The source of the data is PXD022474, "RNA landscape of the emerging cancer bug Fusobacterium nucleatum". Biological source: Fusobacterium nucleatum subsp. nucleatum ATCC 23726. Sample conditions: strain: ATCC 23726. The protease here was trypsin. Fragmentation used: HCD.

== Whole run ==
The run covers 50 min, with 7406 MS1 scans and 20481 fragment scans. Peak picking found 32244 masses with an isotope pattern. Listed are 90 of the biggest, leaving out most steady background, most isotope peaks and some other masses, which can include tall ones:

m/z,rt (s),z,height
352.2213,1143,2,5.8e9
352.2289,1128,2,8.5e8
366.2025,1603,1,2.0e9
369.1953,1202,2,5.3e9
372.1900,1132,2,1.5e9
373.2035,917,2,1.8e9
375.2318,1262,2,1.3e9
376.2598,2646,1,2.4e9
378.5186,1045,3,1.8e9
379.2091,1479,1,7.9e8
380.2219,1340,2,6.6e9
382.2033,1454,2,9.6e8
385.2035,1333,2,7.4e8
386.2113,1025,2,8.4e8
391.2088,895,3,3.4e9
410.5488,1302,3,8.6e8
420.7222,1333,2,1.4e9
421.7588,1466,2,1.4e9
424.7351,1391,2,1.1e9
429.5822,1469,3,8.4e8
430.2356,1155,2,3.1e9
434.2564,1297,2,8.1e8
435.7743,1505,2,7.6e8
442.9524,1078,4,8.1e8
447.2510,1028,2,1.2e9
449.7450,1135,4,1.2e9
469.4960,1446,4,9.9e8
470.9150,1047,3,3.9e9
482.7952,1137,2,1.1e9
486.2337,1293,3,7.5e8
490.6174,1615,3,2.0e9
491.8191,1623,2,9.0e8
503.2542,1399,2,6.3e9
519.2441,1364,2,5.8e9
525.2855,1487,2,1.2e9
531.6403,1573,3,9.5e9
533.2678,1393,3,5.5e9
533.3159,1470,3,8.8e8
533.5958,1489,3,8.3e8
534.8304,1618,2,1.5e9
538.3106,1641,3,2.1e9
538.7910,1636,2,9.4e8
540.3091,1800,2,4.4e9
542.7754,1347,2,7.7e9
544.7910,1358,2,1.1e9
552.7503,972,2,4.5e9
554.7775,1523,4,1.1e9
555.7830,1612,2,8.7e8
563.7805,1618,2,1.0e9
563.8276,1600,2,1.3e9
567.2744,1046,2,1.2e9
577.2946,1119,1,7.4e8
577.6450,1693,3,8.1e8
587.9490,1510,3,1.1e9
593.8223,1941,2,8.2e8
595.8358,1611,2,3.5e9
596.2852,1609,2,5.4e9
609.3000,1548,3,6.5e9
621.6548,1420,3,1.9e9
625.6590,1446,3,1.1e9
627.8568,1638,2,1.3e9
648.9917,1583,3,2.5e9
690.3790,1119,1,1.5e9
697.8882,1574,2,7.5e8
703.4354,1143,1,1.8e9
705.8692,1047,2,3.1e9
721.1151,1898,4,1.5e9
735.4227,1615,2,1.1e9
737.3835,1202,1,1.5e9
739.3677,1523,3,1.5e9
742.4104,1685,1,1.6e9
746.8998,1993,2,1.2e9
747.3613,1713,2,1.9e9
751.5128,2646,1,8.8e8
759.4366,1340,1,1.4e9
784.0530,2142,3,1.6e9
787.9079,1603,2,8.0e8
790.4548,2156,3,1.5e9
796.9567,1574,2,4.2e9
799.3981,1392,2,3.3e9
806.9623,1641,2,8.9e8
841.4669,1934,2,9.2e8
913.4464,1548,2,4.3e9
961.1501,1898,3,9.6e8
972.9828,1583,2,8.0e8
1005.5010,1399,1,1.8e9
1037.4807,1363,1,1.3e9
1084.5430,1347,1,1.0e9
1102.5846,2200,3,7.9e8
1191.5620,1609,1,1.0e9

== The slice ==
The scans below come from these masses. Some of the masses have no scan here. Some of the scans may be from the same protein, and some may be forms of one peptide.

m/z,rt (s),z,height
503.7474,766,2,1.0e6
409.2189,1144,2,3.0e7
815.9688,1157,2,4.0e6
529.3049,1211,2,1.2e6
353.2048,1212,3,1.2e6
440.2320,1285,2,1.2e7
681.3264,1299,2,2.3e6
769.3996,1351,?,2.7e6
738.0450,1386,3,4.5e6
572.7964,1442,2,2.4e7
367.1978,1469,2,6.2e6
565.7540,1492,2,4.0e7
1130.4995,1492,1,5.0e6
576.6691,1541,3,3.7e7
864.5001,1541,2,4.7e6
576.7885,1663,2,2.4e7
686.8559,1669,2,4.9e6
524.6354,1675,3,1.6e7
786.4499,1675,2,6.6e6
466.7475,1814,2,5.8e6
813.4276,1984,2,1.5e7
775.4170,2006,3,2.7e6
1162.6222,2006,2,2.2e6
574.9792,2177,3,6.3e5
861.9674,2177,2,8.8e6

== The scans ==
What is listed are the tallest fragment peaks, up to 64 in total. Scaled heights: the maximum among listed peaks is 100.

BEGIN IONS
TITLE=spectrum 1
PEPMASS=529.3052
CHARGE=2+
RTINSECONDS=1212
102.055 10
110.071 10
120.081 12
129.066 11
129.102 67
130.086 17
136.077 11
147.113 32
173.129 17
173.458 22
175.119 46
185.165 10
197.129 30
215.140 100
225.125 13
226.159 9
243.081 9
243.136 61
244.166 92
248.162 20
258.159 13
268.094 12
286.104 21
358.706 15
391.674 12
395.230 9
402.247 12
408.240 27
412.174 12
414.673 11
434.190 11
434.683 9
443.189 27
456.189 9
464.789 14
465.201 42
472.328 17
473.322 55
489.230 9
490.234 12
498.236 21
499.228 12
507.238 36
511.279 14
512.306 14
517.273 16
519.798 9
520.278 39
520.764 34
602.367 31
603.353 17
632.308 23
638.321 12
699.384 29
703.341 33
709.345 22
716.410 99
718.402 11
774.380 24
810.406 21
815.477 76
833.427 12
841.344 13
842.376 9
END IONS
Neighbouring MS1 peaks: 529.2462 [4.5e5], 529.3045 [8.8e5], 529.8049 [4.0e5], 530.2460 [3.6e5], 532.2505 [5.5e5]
Best candidate: ELVNEGLKR
Estimated probability: 90%
From: Urocanate hydratase (hutU, D5RDU2)
Fragment matches: 102.055 -> a1; 175.119 -> y1; 215.140 -> a2; 225.125 -> b2-18; 243.136 -> b2; 358.706 -> y6^2; 408.240 -> y7^2; 464.789 -> y8^2; 473.322 -> y4; 602.367 -> y5; 699.384 -> y6-17; 716.410 -> y6; 815.477 -> y7

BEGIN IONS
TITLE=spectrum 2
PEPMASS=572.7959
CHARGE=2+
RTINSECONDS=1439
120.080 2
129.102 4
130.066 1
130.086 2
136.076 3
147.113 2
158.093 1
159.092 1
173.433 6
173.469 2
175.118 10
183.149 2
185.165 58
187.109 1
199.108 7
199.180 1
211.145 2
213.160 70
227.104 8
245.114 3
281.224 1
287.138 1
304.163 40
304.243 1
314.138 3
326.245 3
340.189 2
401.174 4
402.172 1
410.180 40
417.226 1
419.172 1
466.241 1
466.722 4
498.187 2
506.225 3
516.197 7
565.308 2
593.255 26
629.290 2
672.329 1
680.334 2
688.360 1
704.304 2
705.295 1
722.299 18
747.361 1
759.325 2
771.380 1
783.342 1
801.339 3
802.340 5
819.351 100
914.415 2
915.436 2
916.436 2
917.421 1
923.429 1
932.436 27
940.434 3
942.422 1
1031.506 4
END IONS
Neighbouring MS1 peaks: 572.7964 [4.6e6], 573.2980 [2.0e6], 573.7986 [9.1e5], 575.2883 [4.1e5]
Best candidate: IVLPESSDER
Estimated probability: 99%
From: Phosphate acetyltransferase (pta, D5RD20)
Fragment matches: 158.093 -> y1-17; 175.118 -> y1; 183.149 -> internal LP-28; 185.165 -> a2; 199.108 -> internal PE-28; 211.145 -> internal LP; 213.160 -> b2; 227.104 -> internal PE; 287.138 -> y2-17; 304.163 -> y2; 314.138 -> internal PES; 326.245 -> b3; 340.189 -> internal LPE; 410.180 -> y7^2; 466.722 -> y8^2; 506.225 -> y4; 516.197 -> internal PESSD; 593.255 -> y5; 722.299 -> y6; 801.339 -> y7-18; 819.351 -> y7; 932.436 -> y8; 1031.506 -> y9

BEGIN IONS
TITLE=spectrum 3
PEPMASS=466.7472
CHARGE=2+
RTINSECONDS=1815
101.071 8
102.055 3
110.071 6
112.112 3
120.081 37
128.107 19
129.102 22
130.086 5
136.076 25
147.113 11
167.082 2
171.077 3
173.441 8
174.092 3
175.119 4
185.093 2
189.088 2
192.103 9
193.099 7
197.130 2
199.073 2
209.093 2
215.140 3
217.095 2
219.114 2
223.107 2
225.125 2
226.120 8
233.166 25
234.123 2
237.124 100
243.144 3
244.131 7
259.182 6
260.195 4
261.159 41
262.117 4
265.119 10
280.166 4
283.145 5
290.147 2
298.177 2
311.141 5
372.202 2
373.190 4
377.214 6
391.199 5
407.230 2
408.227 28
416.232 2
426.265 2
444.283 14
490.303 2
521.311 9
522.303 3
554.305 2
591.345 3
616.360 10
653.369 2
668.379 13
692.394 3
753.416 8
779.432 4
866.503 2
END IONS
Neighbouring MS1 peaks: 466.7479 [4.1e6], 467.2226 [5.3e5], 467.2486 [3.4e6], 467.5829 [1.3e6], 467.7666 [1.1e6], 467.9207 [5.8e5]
Best candidate: TYFIFNK
Estimated probability: 99%
From: MORN repeat protein (HMPREF0397_0364, D5RAX9)
Fragment matches: 120.081 -> Imm-F; 129.102 -> y1-18; 130.086 -> y1-17; 136.076 -> Imm-Y; 147.113 -> y1; 237.124 -> a2; 243.144 -> y2-18; 244.131 -> y2-17; 261.159 -> y2; 265.119 -> b2; 283.145 -> internal YF-28; 311.141 -> internal YF; 391.199 -> y3-17; 408.227 -> y3; 521.311 -> y4; 668.379 -> y5

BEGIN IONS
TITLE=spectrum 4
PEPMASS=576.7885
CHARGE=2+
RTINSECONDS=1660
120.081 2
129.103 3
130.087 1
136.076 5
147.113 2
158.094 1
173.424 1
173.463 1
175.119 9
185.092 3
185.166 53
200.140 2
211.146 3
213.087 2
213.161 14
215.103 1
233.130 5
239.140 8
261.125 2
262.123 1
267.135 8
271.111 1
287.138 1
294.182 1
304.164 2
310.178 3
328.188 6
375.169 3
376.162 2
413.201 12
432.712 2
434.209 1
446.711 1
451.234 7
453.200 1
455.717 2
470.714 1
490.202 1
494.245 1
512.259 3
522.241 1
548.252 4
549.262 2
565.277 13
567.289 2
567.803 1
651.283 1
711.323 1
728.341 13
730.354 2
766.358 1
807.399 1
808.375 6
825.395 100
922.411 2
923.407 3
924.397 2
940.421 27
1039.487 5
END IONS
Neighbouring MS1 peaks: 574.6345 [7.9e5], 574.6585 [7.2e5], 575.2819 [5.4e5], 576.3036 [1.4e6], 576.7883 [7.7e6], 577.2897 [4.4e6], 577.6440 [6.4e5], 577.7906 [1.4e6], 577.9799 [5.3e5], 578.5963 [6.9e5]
Best candidate: IVDPYNFER
Estimated probability: 99%
From: Phosphate acetyltransferase (pta, D5RD20)
Fragment matches: 120.081 -> Imm-F; 136.076 -> Imm-Y; 158.094 -> y1-17; 175.119 -> y1; 185.092 -> internal DP-28; 185.166 -> a2; 213.087 -> internal DP; 213.161 -> b2; 215.103 -> internal VD; 233.130 -> internal PY-28; 261.125 -> internal PY; 287.138 -> y2-17; 304.164 -> y2; 310.178 -> b3-18; 328.188 -> b3; 375.169 -> internal PYN; 413.201 -> y6^2; 434.209 -> y3-17; 451.234 -> y3; 470.714 -> y7^2; 522.241 -> internal PYNF; 548.252 -> y4-17; 565.277 -> y4; 651.283 -> internal PYNFE; 728.341 -> y5; 808.375 -> y6-17; 825.395 -> y6; 922.411 -> y7-18; 940.421 -> y7; 1039.487 -> y8

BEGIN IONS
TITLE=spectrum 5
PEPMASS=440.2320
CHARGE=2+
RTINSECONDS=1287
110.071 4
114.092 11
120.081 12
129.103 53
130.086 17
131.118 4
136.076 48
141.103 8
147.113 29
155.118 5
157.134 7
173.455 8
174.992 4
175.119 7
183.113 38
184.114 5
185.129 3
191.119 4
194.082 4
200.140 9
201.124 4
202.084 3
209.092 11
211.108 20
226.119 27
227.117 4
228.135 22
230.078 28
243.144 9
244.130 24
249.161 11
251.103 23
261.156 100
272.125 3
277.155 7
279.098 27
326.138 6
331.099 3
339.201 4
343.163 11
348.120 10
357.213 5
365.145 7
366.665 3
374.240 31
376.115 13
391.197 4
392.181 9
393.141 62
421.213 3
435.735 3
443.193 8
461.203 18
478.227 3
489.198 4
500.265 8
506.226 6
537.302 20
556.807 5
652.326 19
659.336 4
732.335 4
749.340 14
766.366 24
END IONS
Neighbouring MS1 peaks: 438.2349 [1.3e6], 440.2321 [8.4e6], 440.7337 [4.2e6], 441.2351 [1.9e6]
Best candidate: LNDYINK
Estimated probability: 99%
From: Phosphate acetyltransferase (pta, D5RD20)
Fragment matches: 129.103 -> y1-18; 130.086 -> y1-17; 136.076 -> Imm-Y; 147.113 -> y1; 200.140 -> a2; 202.084 -> internal ND-28; 211.108 -> b2-17; 228.135 -> b2; 230.078 -> internal ND; 243.144 -> y2-18; 244.130 -> y2-17; 249.161 -> internal YI-28; 251.103 -> internal DY-28; 261.156 -> y2; 277.155 -> internal YI; 279.098 -> internal DY; 326.138 -> b3-17; 343.163 -> b3; 357.213 -> y3-17; 374.240 -> y3; 391.197 -> internal YIN; 392.181 -> internal DYI; 393.141 -> internal NDY; 478.227 -> a4; 489.198 -> b4-17; 506.226 -> b4; 537.302 -> y4; 652.326 -> y5; 749.340 -> y6-17

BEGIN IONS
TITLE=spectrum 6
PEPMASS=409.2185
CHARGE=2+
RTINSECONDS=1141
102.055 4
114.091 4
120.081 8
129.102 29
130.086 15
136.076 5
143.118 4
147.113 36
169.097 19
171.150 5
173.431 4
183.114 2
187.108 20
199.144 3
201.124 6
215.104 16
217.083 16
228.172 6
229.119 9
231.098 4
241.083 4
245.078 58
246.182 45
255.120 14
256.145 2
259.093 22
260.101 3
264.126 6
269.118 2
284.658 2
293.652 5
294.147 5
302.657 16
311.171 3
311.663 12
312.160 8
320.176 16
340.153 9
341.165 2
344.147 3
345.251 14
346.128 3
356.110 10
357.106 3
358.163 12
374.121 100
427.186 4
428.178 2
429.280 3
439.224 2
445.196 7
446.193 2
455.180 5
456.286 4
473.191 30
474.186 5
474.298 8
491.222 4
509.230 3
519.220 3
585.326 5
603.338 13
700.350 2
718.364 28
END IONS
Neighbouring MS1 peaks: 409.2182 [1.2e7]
Best candidate: VDEEVVK
Estimated probability: 99%
From: Cysteine desulfurase (nifS, D5RE20)
Fragment matches: 102.055 -> Imm-E; 129.102 -> y1-18; 130.086 -> y1-17; 147.113 -> y1; 187.108 -> a2; 215.104 -> b2; 228.172 -> y2-18; 246.182 -> y2; 340.153 -> internal EEV-18; 344.147 -> b3; 345.251 -> y3; 356.110 -> internal DEE-18; 358.163 -> internal EEV; 374.121 -> internal DEE; 445.196 -> a4; 455.180 -> b4-18; 456.286 -> y4-18; 473.191 -> b4; 474.298 -> y4; 585.326 -> y5-18; 603.338 -> y5; 700.350 -> y6-18; 718.364 -> y6

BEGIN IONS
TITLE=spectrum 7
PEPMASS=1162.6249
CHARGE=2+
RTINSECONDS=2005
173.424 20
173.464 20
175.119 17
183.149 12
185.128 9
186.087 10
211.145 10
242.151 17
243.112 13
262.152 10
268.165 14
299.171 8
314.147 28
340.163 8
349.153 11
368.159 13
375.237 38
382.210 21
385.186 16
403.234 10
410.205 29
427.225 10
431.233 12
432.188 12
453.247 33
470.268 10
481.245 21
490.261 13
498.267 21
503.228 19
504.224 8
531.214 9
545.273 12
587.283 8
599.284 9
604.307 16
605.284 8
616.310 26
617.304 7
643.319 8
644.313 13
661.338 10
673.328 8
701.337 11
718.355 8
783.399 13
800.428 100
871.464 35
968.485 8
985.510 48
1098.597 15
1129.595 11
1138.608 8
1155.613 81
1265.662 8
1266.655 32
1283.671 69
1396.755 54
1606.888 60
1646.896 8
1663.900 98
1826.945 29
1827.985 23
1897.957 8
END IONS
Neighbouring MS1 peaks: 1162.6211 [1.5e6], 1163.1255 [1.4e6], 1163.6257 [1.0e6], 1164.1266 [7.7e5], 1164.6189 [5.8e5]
Best candidate: LAGANAYGPIIQGLNAPVNDLSR
Estimated probability: 99%
From: Phosphate acetyltransferase (pta, D5RD20)
Fragment matches: 175.119 -> y1; 183.149 -> internal PI-28; 185.128 -> b2; 186.087 -> internal AN; 211.145 -> internal PI; 242.151 -> b3; 262.152 -> y2; 268.165 -> internal GPI; 299.171 -> internal IQG; 314.147 -> internal AGAN; 349.153 -> internal NAY; 375.237 -> y3; 382.210 -> internal NAPV; 410.205 -> b5-17; 427.225 -> b5; 431.233 -> internal YGPI; 481.245 -> b6-17; 490.261 -> y4; 498.267 -> b6; 587.283 -> y5-17; 604.307 -> y5; 643.319 -> b7-18; 644.313 -> b7-17; 661.338 -> b7; 701.337 -> b8-17; 718.355 -> b8; 783.399 -> y7-17; 800.428 -> y7; 871.464 -> y8; 968.485 -> y9-17; 985.510 -> y9; 1098.597 -> y10; 1155.613 -> y11; 1265.662 -> y12-18; 1266.655 -> y12-17; 1283.671 -> y12; 1396.755 -> y13; 1606.888 -> y15; 1646.896 -> y16-17; 1663.900 -> y16

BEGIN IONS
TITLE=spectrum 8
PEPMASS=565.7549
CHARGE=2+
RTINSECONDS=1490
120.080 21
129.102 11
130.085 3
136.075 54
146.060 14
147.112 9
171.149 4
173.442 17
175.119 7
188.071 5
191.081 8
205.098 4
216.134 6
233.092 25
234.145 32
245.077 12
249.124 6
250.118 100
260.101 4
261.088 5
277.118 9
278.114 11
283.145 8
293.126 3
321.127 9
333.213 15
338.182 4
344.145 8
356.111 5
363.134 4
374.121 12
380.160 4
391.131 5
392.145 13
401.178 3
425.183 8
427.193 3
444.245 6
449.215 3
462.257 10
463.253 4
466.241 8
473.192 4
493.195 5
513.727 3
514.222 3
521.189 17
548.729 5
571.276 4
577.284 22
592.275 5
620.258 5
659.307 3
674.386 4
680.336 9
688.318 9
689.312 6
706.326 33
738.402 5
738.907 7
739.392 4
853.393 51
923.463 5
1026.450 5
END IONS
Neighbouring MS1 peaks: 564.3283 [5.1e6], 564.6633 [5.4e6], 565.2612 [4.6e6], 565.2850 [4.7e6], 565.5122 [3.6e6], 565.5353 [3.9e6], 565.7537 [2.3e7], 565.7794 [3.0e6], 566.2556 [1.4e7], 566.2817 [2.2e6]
Best candidate: NYFEDEVSK
Estimated probability: 99%
From: Cysteine desulfurase (nifS, D5RE20)
Fragment matches: 120.080 -> Imm-F; 129.102 -> y1-18; 130.085 -> y1-17; 136.075 -> Imm-Y; 147.112 -> y1; 216.134 -> y2-18; 234.145 -> y2; 245.077 -> internal ED; 249.124 -> internal FE-28; 250.118 -> a2; 260.101 -> b2-18; 261.088 -> b2-17; 277.118 -> internal FE; 278.114 -> b2; 333.213 -> y3; 344.145 -> internal DEV; 356.111 -> internal EDE-18; 374.121 -> internal EDE; 392.145 -> internal FED; 425.183 -> b3; 444.245 -> y4-18; 462.257 -> y4; 521.189 -> internal FEDE; 577.284 -> y5; 688.318 -> y6-18; 706.326 -> y6; 853.393 -> y7

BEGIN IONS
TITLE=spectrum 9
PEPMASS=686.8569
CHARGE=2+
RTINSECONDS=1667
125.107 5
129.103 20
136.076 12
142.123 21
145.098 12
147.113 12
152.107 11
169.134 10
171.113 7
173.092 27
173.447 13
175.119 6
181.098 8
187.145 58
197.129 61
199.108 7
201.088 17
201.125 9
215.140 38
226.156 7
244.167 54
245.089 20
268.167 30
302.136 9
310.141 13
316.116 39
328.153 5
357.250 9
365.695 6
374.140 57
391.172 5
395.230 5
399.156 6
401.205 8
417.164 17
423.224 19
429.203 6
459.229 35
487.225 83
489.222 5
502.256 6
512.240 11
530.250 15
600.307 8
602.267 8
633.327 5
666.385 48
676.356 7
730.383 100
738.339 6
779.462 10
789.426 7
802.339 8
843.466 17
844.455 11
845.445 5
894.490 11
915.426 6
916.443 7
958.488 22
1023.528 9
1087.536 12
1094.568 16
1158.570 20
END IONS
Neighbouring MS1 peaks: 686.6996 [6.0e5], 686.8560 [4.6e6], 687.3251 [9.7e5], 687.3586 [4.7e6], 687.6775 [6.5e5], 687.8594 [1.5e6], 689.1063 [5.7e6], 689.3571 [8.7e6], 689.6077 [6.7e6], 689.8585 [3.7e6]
Best candidate: LTAEDIPM(ox)EIPK
Estimated probability: 99%
From: Urocanate hydratase (hutU, D5RDU2)
Fragment matches: 129.103 -> y1-18; 145.098 -> internal TA-28; 147.113 -> y1; 173.092 -> internal TA; 187.145 -> a2; 197.129 -> b2-18; 201.088 -> internal AE; 215.140 -> b2; 226.156 -> y2-18; 244.167 -> y2; 268.167 -> b3-18; 302.136 -> internal TAE; 316.116 -> internal AED; 357.250 -> y3; 365.695 -> y6^2; 374.140 -> internal PM(ox)E; 417.164 -> internal TAED; 487.225 -> internal IPM(ox)E; 502.256 -> a5; 512.240 -> b5-18; 530.250 -> b5; 633.327 -> y5; 666.385 -> y6-64; 730.383 -> y6; 779.462 -> y7-64; 843.466 -> y7; 894.490 -> y8-64; 958.488 -> y8; 1087.536 -> y9; 1094.568 -> y10-64; 1158.570 -> y10

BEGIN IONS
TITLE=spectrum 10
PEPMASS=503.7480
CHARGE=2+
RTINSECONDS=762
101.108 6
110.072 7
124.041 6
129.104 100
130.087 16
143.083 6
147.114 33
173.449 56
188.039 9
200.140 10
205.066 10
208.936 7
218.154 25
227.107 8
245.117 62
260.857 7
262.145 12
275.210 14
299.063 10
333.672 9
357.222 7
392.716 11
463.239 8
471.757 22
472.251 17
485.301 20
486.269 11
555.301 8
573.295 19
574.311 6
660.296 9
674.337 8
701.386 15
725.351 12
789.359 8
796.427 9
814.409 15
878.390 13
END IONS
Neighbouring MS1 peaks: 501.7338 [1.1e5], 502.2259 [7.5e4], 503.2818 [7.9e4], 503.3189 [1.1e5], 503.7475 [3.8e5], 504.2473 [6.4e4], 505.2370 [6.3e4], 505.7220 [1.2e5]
Best candidate: KGM(ox)TPEEAK
Estimated probability: 99%
From: Phosphate acetyltransferase (pta, D5RD20)
Fragment matches: 101.108 -> a1; 129.104 -> y1-18; 130.087 -> y1-17; 147.114 -> y1; 200.140 -> y2-18; 218.154 -> y2; 573.295 -> y5; 660.296 -> b6; 674.337 -> y6; 725.351 -> b7-64; 789.359 -> b7; 878.390 -> y8

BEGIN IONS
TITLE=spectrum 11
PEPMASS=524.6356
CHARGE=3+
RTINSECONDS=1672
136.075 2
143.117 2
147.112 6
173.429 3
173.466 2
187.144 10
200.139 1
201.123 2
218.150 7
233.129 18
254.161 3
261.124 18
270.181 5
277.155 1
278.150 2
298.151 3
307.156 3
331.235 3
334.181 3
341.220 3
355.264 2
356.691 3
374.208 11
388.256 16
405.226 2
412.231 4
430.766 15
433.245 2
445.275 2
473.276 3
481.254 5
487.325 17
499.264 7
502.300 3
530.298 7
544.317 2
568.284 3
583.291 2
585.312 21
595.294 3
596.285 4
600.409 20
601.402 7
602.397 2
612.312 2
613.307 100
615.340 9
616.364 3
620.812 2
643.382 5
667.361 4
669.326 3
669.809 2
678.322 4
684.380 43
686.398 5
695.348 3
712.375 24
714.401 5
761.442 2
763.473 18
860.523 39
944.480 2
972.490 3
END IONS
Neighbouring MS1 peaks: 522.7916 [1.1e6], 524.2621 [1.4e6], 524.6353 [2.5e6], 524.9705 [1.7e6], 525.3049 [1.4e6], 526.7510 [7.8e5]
Best candidate: RPGTSNVPYIVGLAK
Estimated probability: 99%
From: Cysteine desulfurase (nifS, D5RE20)
Fragment matches: 136.075 -> Imm-Y; 147.112 -> y1; 200.139 -> y2-18; 201.123 -> y2-17; 218.150 -> y2; 233.129 -> internal PY-28; 254.161 -> b2; 261.124 -> internal PY; 270.181 -> internal IVG; 277.155 -> internal YI; 298.151 -> b6-18^2; 307.156 -> b6^2; 331.235 -> y3; 341.220 -> internal VGLA; 356.691 -> b7^2; 374.208 -> internal PYI; 388.256 -> y4; 412.231 -> b4; 430.766 -> y8^2; 433.245 -> internal YIVG; 473.276 -> internal VPYI; 481.254 -> b5-18; 487.325 -> y5; 499.264 -> b5; 530.298 -> internal PYIVG; 585.312 -> a6; 595.294 -> b6-18; 596.285 -> b6-17; 600.409 -> y6; 613.307 -> b6; 643.382 -> internal PYIVGL; 684.380 -> a7; 695.348 -> b7-17; 712.375 -> b7; 763.473 -> y7; 860.523 -> y8; 972.490 -> b9

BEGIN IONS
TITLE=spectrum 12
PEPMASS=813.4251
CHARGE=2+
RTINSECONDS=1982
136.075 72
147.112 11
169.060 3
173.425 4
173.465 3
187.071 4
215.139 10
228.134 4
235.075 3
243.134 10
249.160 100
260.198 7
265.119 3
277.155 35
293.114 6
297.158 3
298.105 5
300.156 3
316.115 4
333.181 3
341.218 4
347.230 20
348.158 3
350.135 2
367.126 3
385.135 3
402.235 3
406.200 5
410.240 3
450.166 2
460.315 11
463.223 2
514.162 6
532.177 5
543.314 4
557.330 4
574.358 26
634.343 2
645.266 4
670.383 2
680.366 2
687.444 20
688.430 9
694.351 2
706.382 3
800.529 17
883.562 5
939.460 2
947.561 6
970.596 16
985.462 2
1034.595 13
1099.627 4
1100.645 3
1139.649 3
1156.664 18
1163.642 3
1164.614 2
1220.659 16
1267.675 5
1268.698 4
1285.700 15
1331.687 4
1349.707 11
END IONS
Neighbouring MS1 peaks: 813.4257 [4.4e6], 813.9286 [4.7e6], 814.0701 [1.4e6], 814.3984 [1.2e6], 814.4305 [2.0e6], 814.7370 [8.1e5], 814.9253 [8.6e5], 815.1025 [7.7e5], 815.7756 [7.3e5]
Best candidate: YLEGESM(ox)LLNLSLK
Estimated probability: 99%
From: Cysteine desulfurase (nifS, D5RE20)
Fragment matches: 136.075 -> Imm-Y; 147.112 -> y1; 169.060 -> internal EG-18; 187.071 -> internal EG; 215.139 -> internal LE-28; 228.134 -> internal LN; 235.075 -> internal SM(ox); 243.134 -> internal LE; 249.160 -> a2; 260.198 -> y2; 277.155 -> b2; 298.105 -> internal EGE-18; 300.156 -> internal LEG; 316.115 -> internal EGE; 341.218 -> internal LLN; 347.230 -> y3; 348.158 -> internal SM(ox)L; 406.200 -> b3; 460.315 -> y4; 463.223 -> b4; 557.330 -> y5-17; 574.358 -> y5; 687.444 -> y6; 800.529 -> y7; 883.562 -> y8-64; 947.561 -> y8; 970.596 -> y9-64; 1034.595 -> y9; 1156.664 -> y11-64; 1163.642 -> y10; 1220.659 -> y11; 1285.700 -> y12-64; 1331.687 -> y12-18; 1349.707 -> y12

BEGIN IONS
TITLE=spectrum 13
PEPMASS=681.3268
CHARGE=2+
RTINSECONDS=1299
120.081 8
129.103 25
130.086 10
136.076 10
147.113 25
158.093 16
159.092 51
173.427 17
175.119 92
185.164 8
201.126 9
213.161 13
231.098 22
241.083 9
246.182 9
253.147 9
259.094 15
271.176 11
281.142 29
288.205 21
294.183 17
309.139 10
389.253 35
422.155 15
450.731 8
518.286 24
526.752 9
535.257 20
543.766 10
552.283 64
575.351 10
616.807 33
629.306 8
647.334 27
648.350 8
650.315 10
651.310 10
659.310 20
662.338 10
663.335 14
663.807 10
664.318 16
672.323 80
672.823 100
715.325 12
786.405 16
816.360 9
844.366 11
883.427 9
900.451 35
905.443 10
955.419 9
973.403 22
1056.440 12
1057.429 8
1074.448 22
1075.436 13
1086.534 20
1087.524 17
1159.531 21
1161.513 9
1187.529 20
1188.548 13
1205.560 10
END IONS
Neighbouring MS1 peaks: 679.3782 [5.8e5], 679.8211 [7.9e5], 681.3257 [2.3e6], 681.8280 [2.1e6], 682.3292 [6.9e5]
Best candidate: EEWNREETLR
Estimated probability: 99%
From: Cysteine desulfurase (nifS, D5RE20)
Fragment matches: 158.093 -> y1-17; 159.092 -> Imm-W; 175.119 -> y1; 231.098 -> a2; 241.083 -> b2-18; 259.094 -> b2; 271.176 -> y2-17; 288.205 -> y2; 389.253 -> y3; 450.731 -> y7-17^2; 518.286 -> y4; 543.766 -> y8-17^2; 552.283 -> y8^2; 616.807 -> y9^2; 647.334 -> y5; 672.323 -> precursor-18^2; 672.823 -> precursor-17^2; 715.325 -> b5; 786.405 -> y6-17; 816.360 -> a6; 844.366 -> b6; 900.451 -> y7-17; 973.403 -> b7; 1056.440 -> b8-18; 1057.429 -> b8-17; 1074.448 -> b8; 1086.534 -> y8-17; 1187.529 -> b9

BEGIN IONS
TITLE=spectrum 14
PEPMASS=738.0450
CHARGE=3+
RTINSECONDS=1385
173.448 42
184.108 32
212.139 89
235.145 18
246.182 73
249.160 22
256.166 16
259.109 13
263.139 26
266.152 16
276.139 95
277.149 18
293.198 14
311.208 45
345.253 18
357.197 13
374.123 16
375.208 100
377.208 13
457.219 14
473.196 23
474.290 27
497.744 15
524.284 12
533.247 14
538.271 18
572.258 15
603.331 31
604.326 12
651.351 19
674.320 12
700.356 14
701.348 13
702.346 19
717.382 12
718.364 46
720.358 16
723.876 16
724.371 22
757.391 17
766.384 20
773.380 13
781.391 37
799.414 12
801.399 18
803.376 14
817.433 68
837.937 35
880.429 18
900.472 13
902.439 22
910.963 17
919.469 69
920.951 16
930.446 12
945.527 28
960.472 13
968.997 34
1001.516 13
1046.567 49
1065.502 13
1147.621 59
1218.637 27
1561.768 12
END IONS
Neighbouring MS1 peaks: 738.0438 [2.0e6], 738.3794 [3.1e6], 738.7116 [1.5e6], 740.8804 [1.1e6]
Compared with scan 6, the neutral mass is about 1394.69 Da heavier. The peaks in common include scan 6's y2, y3, y4, y5 and y6.
Best candidate: M(ox)KVYLDNNATTKVDEEVVK
Estimated probability: 99%
From: Cysteine desulfurase (nifS, D5RE20)
Fragment matches: 212.139 -> b2-64; 235.145 -> internal VY-28; 246.182 -> y2; 259.109 -> b2-17; 263.139 -> internal VY; 276.139 -> b2; 311.208 -> b3-64; 345.253 -> y3; 357.197 -> b3-18; 374.123 -> internal DEE; 375.208 -> b3; 474.290 -> y4; 497.744 -> b8^2; 533.247 -> b9^2; 538.271 -> b4; 603.331 -> y5; 651.351 -> b5; 700.356 -> y6-18; 701.348 -> y6-17; 718.364 -> y6; 723.876 -> y13^2; 724.371 -> y13^2 13C; 766.384 -> b6; 781.391 -> y14^2; 799.414 -> y7-18; 817.433 -> y7; 837.937 -> y15^2; 880.429 -> b7; 910.963 -> y16-17^2; 919.469 -> y16^2; 945.527 -> y8; 960.472 -> y17-17^2; 968.997 -> y17^2; 1046.567 -> y9; 1065.502 -> b9; 1147.621 -> y10; 1218.637 -> y11; 1561.768 -> y14

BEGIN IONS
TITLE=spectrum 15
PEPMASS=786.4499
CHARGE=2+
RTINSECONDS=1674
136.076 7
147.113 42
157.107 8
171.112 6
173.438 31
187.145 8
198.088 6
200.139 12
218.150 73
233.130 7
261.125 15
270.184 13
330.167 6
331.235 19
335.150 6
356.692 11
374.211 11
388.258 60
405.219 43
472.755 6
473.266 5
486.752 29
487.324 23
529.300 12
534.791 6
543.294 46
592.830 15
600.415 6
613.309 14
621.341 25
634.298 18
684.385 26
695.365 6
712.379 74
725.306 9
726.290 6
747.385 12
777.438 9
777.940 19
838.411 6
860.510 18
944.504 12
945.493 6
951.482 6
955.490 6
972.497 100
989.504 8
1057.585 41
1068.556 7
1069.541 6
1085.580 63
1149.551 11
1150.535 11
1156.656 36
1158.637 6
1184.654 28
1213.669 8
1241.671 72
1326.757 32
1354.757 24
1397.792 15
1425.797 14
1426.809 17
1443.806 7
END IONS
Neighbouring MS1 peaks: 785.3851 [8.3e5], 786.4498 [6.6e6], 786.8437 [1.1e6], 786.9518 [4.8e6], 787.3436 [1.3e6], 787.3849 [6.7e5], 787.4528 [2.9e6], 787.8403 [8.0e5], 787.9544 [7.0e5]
Same neutral mass as scan 11, at another charge and at about the same time. Recurring here: scan 11's b7^2, b9, y1, y2, y3, y4, y5 and y6.
Best candidate: RPGTSNVPYIVGLAK
Estimated probability: 99%
From: Cysteine desulfurase (nifS, D5RE20)
Fragment matches: 136.076 -> Imm-Y; 147.113 -> y1; 200.139 -> y2-18; 218.150 -> y2; 233.130 -> internal PY-28; 261.125 -> internal PY; 270.184 -> internal IVG; 331.235 -> y3; 356.692 -> b7^2; 374.211 -> internal PYI; 388.258 -> y4; 405.219 -> b8^2; 486.752 -> b9^2; 487.324 -> y5; 543.294 -> b10^2; 592.830 -> b11^2; 600.415 -> y6; 613.309 -> b6; 621.341 -> b12^2; 684.385 -> a7; 712.379 -> b7; 777.940 -> precursor-17^2; 944.504 -> a9; 972.497 -> b9; 1057.585 -> a10; 1068.556 -> b10-17; 1085.580 -> b10; 1156.656 -> a11; 1184.654 -> b11; 1213.669 -> a12; 1241.671 -> b12; 1326.757 -> a13; 1354.757 -> b13; 1397.792 -> y14-18; 1425.797 -> b14; 1426.809 -> b14 13C

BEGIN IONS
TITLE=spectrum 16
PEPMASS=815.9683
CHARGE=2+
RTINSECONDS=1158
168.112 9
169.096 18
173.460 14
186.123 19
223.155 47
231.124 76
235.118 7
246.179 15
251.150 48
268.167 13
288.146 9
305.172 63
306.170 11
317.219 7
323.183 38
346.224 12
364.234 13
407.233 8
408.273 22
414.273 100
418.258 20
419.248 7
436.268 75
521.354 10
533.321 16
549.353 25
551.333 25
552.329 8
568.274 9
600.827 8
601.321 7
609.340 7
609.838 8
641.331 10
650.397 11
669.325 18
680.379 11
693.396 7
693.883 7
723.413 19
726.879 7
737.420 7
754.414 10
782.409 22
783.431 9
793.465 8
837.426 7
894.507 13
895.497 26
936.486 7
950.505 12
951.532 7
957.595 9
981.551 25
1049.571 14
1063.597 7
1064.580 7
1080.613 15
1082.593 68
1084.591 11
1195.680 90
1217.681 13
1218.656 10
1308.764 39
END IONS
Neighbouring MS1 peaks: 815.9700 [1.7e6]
Best candidate: GKHIITSTIEHPAVK
Estimated probability: 99%
From: Cysteine desulfurase (nifS, D5RE20)
Fragment matches: 168.112 -> b2-18; 169.096 -> b2-17; 186.123 -> b2; 223.155 -> internal HI-28; 235.118 -> internal HP; 246.179 -> y2; 251.150 -> internal HI; 268.167 -> internal PAV; 305.172 -> b3-18; 317.219 -> y3; 323.183 -> b3; 364.234 -> internal HII; 408.273 -> a4; 414.273 -> y4; 418.258 -> b4-18; 419.248 -> b4-17; 436.268 -> b4; 549.353 -> b5; 551.333 -> y5; 600.827 -> b11-17^2; 609.340 -> b11^2; 609.838 -> b11^2 13C; 650.397 -> b6; 680.379 -> y6; 723.413 -> y13^2; 737.420 -> b7; 793.465 -> y7; 894.507 -> y8; 981.551 -> y9; 1063.597 -> b10-17; 1064.580 -> y10-18; 1080.613 -> b10; 1082.593 -> y10; 1195.680 -> y11; 1217.681 -> b11; 1308.764 -> y12

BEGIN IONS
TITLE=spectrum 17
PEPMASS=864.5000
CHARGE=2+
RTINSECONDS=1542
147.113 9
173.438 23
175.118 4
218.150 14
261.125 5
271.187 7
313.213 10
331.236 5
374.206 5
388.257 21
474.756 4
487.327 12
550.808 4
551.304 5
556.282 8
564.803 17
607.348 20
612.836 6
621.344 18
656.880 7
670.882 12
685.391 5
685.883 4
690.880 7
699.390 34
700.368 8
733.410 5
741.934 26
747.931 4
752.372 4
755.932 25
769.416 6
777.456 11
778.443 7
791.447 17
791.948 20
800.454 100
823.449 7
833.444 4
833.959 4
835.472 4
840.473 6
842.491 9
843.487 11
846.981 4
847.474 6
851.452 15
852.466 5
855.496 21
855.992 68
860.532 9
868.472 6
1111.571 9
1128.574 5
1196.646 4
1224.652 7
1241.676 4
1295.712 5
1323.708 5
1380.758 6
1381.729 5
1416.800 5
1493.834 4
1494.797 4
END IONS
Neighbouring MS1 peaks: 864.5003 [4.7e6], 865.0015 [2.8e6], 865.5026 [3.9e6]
Relative to scan 15, this peptide measures about 156.10 Da heavier. The peaks in common include scan 15's y1, y2, y3, y4 and y5. Shifted by that mass, divided by the ion's charge: that scan's b6 to 769.416 (b7 here), b7 to 868.472 (b8 here), b9 to 1128.574 (b10 here), b9^2 to 564.803 (b10^2 here), b10 to 1241.676 (b11 here).
Best candidate: RRPGTSNVPYIVGLAK
Estimated probability: 99%
From: Cysteine desulfurase (nifS, D5RE20)
Fragment matches: 147.113 -> y1; 218.150 -> y2; 261.125 -> internal PY; 313.213 -> b2; 331.236 -> y3; 374.206 -> internal PYI; 388.257 -> y4; 474.756 -> b9-17^2; 487.327 -> y5; 551.304 -> b5-17; 556.282 -> b10-17^2; 564.803 -> b10^2; 612.836 -> b11-17^2; 621.344 -> b11^2; 670.882 -> b12^2; 690.880 -> b13-17^2; 699.390 -> b13^2; 752.372 -> b7-17; 755.932 -> b14^2; 769.416 -> b7; 777.456 -> y15-18^2; 791.447 -> b15^2; 791.948 -> b15^2 13C; 843.487 -> y8-17; 851.452 -> b8-17; 855.496 -> precursor-18^2; 855.992 -> precursor-17^2; 860.532 -> y8; 868.472 -> b8; 1111.571 -> b10-17; 1128.574 -> b10; 1224.652 -> b11-17; 1241.676 -> b11; 1323.708 -> b12-17; 1380.758 -> b13-17; 1493.834 -> b14-17

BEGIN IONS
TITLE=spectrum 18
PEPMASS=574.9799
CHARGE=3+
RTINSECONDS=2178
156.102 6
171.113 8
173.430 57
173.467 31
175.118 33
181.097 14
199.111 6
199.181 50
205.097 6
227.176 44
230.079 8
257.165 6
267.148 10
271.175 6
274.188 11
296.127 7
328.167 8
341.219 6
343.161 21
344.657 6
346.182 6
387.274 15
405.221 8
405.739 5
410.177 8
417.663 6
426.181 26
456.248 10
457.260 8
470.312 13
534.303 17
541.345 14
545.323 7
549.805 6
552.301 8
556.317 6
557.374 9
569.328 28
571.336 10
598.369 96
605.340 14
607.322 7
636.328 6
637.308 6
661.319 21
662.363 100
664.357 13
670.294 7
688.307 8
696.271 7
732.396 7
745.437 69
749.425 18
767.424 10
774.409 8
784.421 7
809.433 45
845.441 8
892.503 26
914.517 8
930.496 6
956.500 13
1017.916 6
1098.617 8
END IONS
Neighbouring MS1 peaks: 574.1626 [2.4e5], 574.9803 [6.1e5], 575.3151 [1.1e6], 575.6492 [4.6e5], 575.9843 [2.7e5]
Best candidate: ILLNDPTFFGAM(ox)LVR
Estimated probability: 99%
From: Phosphate acetyltransferase (pta, D5RD20)
Fragment matches: 175.118 -> y1; 199.181 -> a2; 227.176 -> b2; 257.165 -> y2-17; 274.188 -> y2; 341.219 -> internal LLN; 343.161 -> internal LND; 387.274 -> y3; 405.221 -> y7^2; 456.248 -> internal LLND; 534.303 -> y4; 541.345 -> y5-64; 552.301 -> b5-17; 569.328 -> b5; 598.369 -> y6-64; 605.340 -> y5; 662.363 -> y6; 745.437 -> y7-64; 749.425 -> b7-18; 767.424 -> b7; 809.433 -> y7; 892.503 -> y8-64; 956.500 -> y8

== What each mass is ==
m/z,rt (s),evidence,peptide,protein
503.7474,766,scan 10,KGM(ox)TPEEAK,pta
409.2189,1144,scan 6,VDEEVVK,nifS
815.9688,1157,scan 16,GKHIITSTIEHPAVK,nifS
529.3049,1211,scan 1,ELVNEGLKR,hutU
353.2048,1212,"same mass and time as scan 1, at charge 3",ELVNEGLKR,hutU
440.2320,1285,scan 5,LNDYINK,pta
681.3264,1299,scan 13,EEWNREETLR,nifS
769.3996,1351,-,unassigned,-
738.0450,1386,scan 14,M(ox)KVYLDNNATTKVDEEVVK,nifS
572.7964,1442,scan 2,IVLPESSDER,pta
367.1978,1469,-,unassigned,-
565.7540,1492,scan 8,NYFEDEVSK,nifS
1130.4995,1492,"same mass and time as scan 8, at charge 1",NYFEDEVSK,nifS
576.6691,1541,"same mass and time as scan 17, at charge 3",RRPGTSNVPYIVGLAK,nifS
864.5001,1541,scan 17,RRPGTSNVPYIVGLAK,nifS
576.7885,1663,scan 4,IVDPYNFER,pta
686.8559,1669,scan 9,LTAEDIPM(ox)EIPK,hutU
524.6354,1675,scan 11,RPGTSNVPYIVGLAK,nifS
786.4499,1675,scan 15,RPGTSNVPYIVGLAK,nifS
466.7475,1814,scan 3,TYFIFNK,MORN repeat protein (D5RAX9)
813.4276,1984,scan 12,YLEGESM(ox)LLNLSLK,nifS
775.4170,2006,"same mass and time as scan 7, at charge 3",LAGANAYGPIIQGLNAPVNDLSR,pta
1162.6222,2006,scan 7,LAGANAYGPIIQGLNAPVNDLSR,pta
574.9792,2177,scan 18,ILLNDPTFFGAM(ox)LVR,pta
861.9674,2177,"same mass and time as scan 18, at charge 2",ILLNDPTFFGAM(ox)LVR,pta

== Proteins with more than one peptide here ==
- Scans 1 and 9: 2 peptides of Urocanate hydratase (hutU, D5RDU2). These scans cover residues 15-26 and 380-388 of its 673 residues.
- Scans 2, 4, 5, 7, 10 and 18: 6 peptides of Phosphate acetyltransferase (pta, D5RD20). These scans cover residues 18-27, 68-83, 91-99, 101-115 and 290-312 of its 334 residues.
- Scans 6, 8, 11, 12, 13, 14, 15, 16 and 17: 8 peptides of Cysteine desulfurase (nifS, D5RE20). These scans cover residues 1-19, 89-103, 232-247, 258-276 and 301-314 of its 397 residues.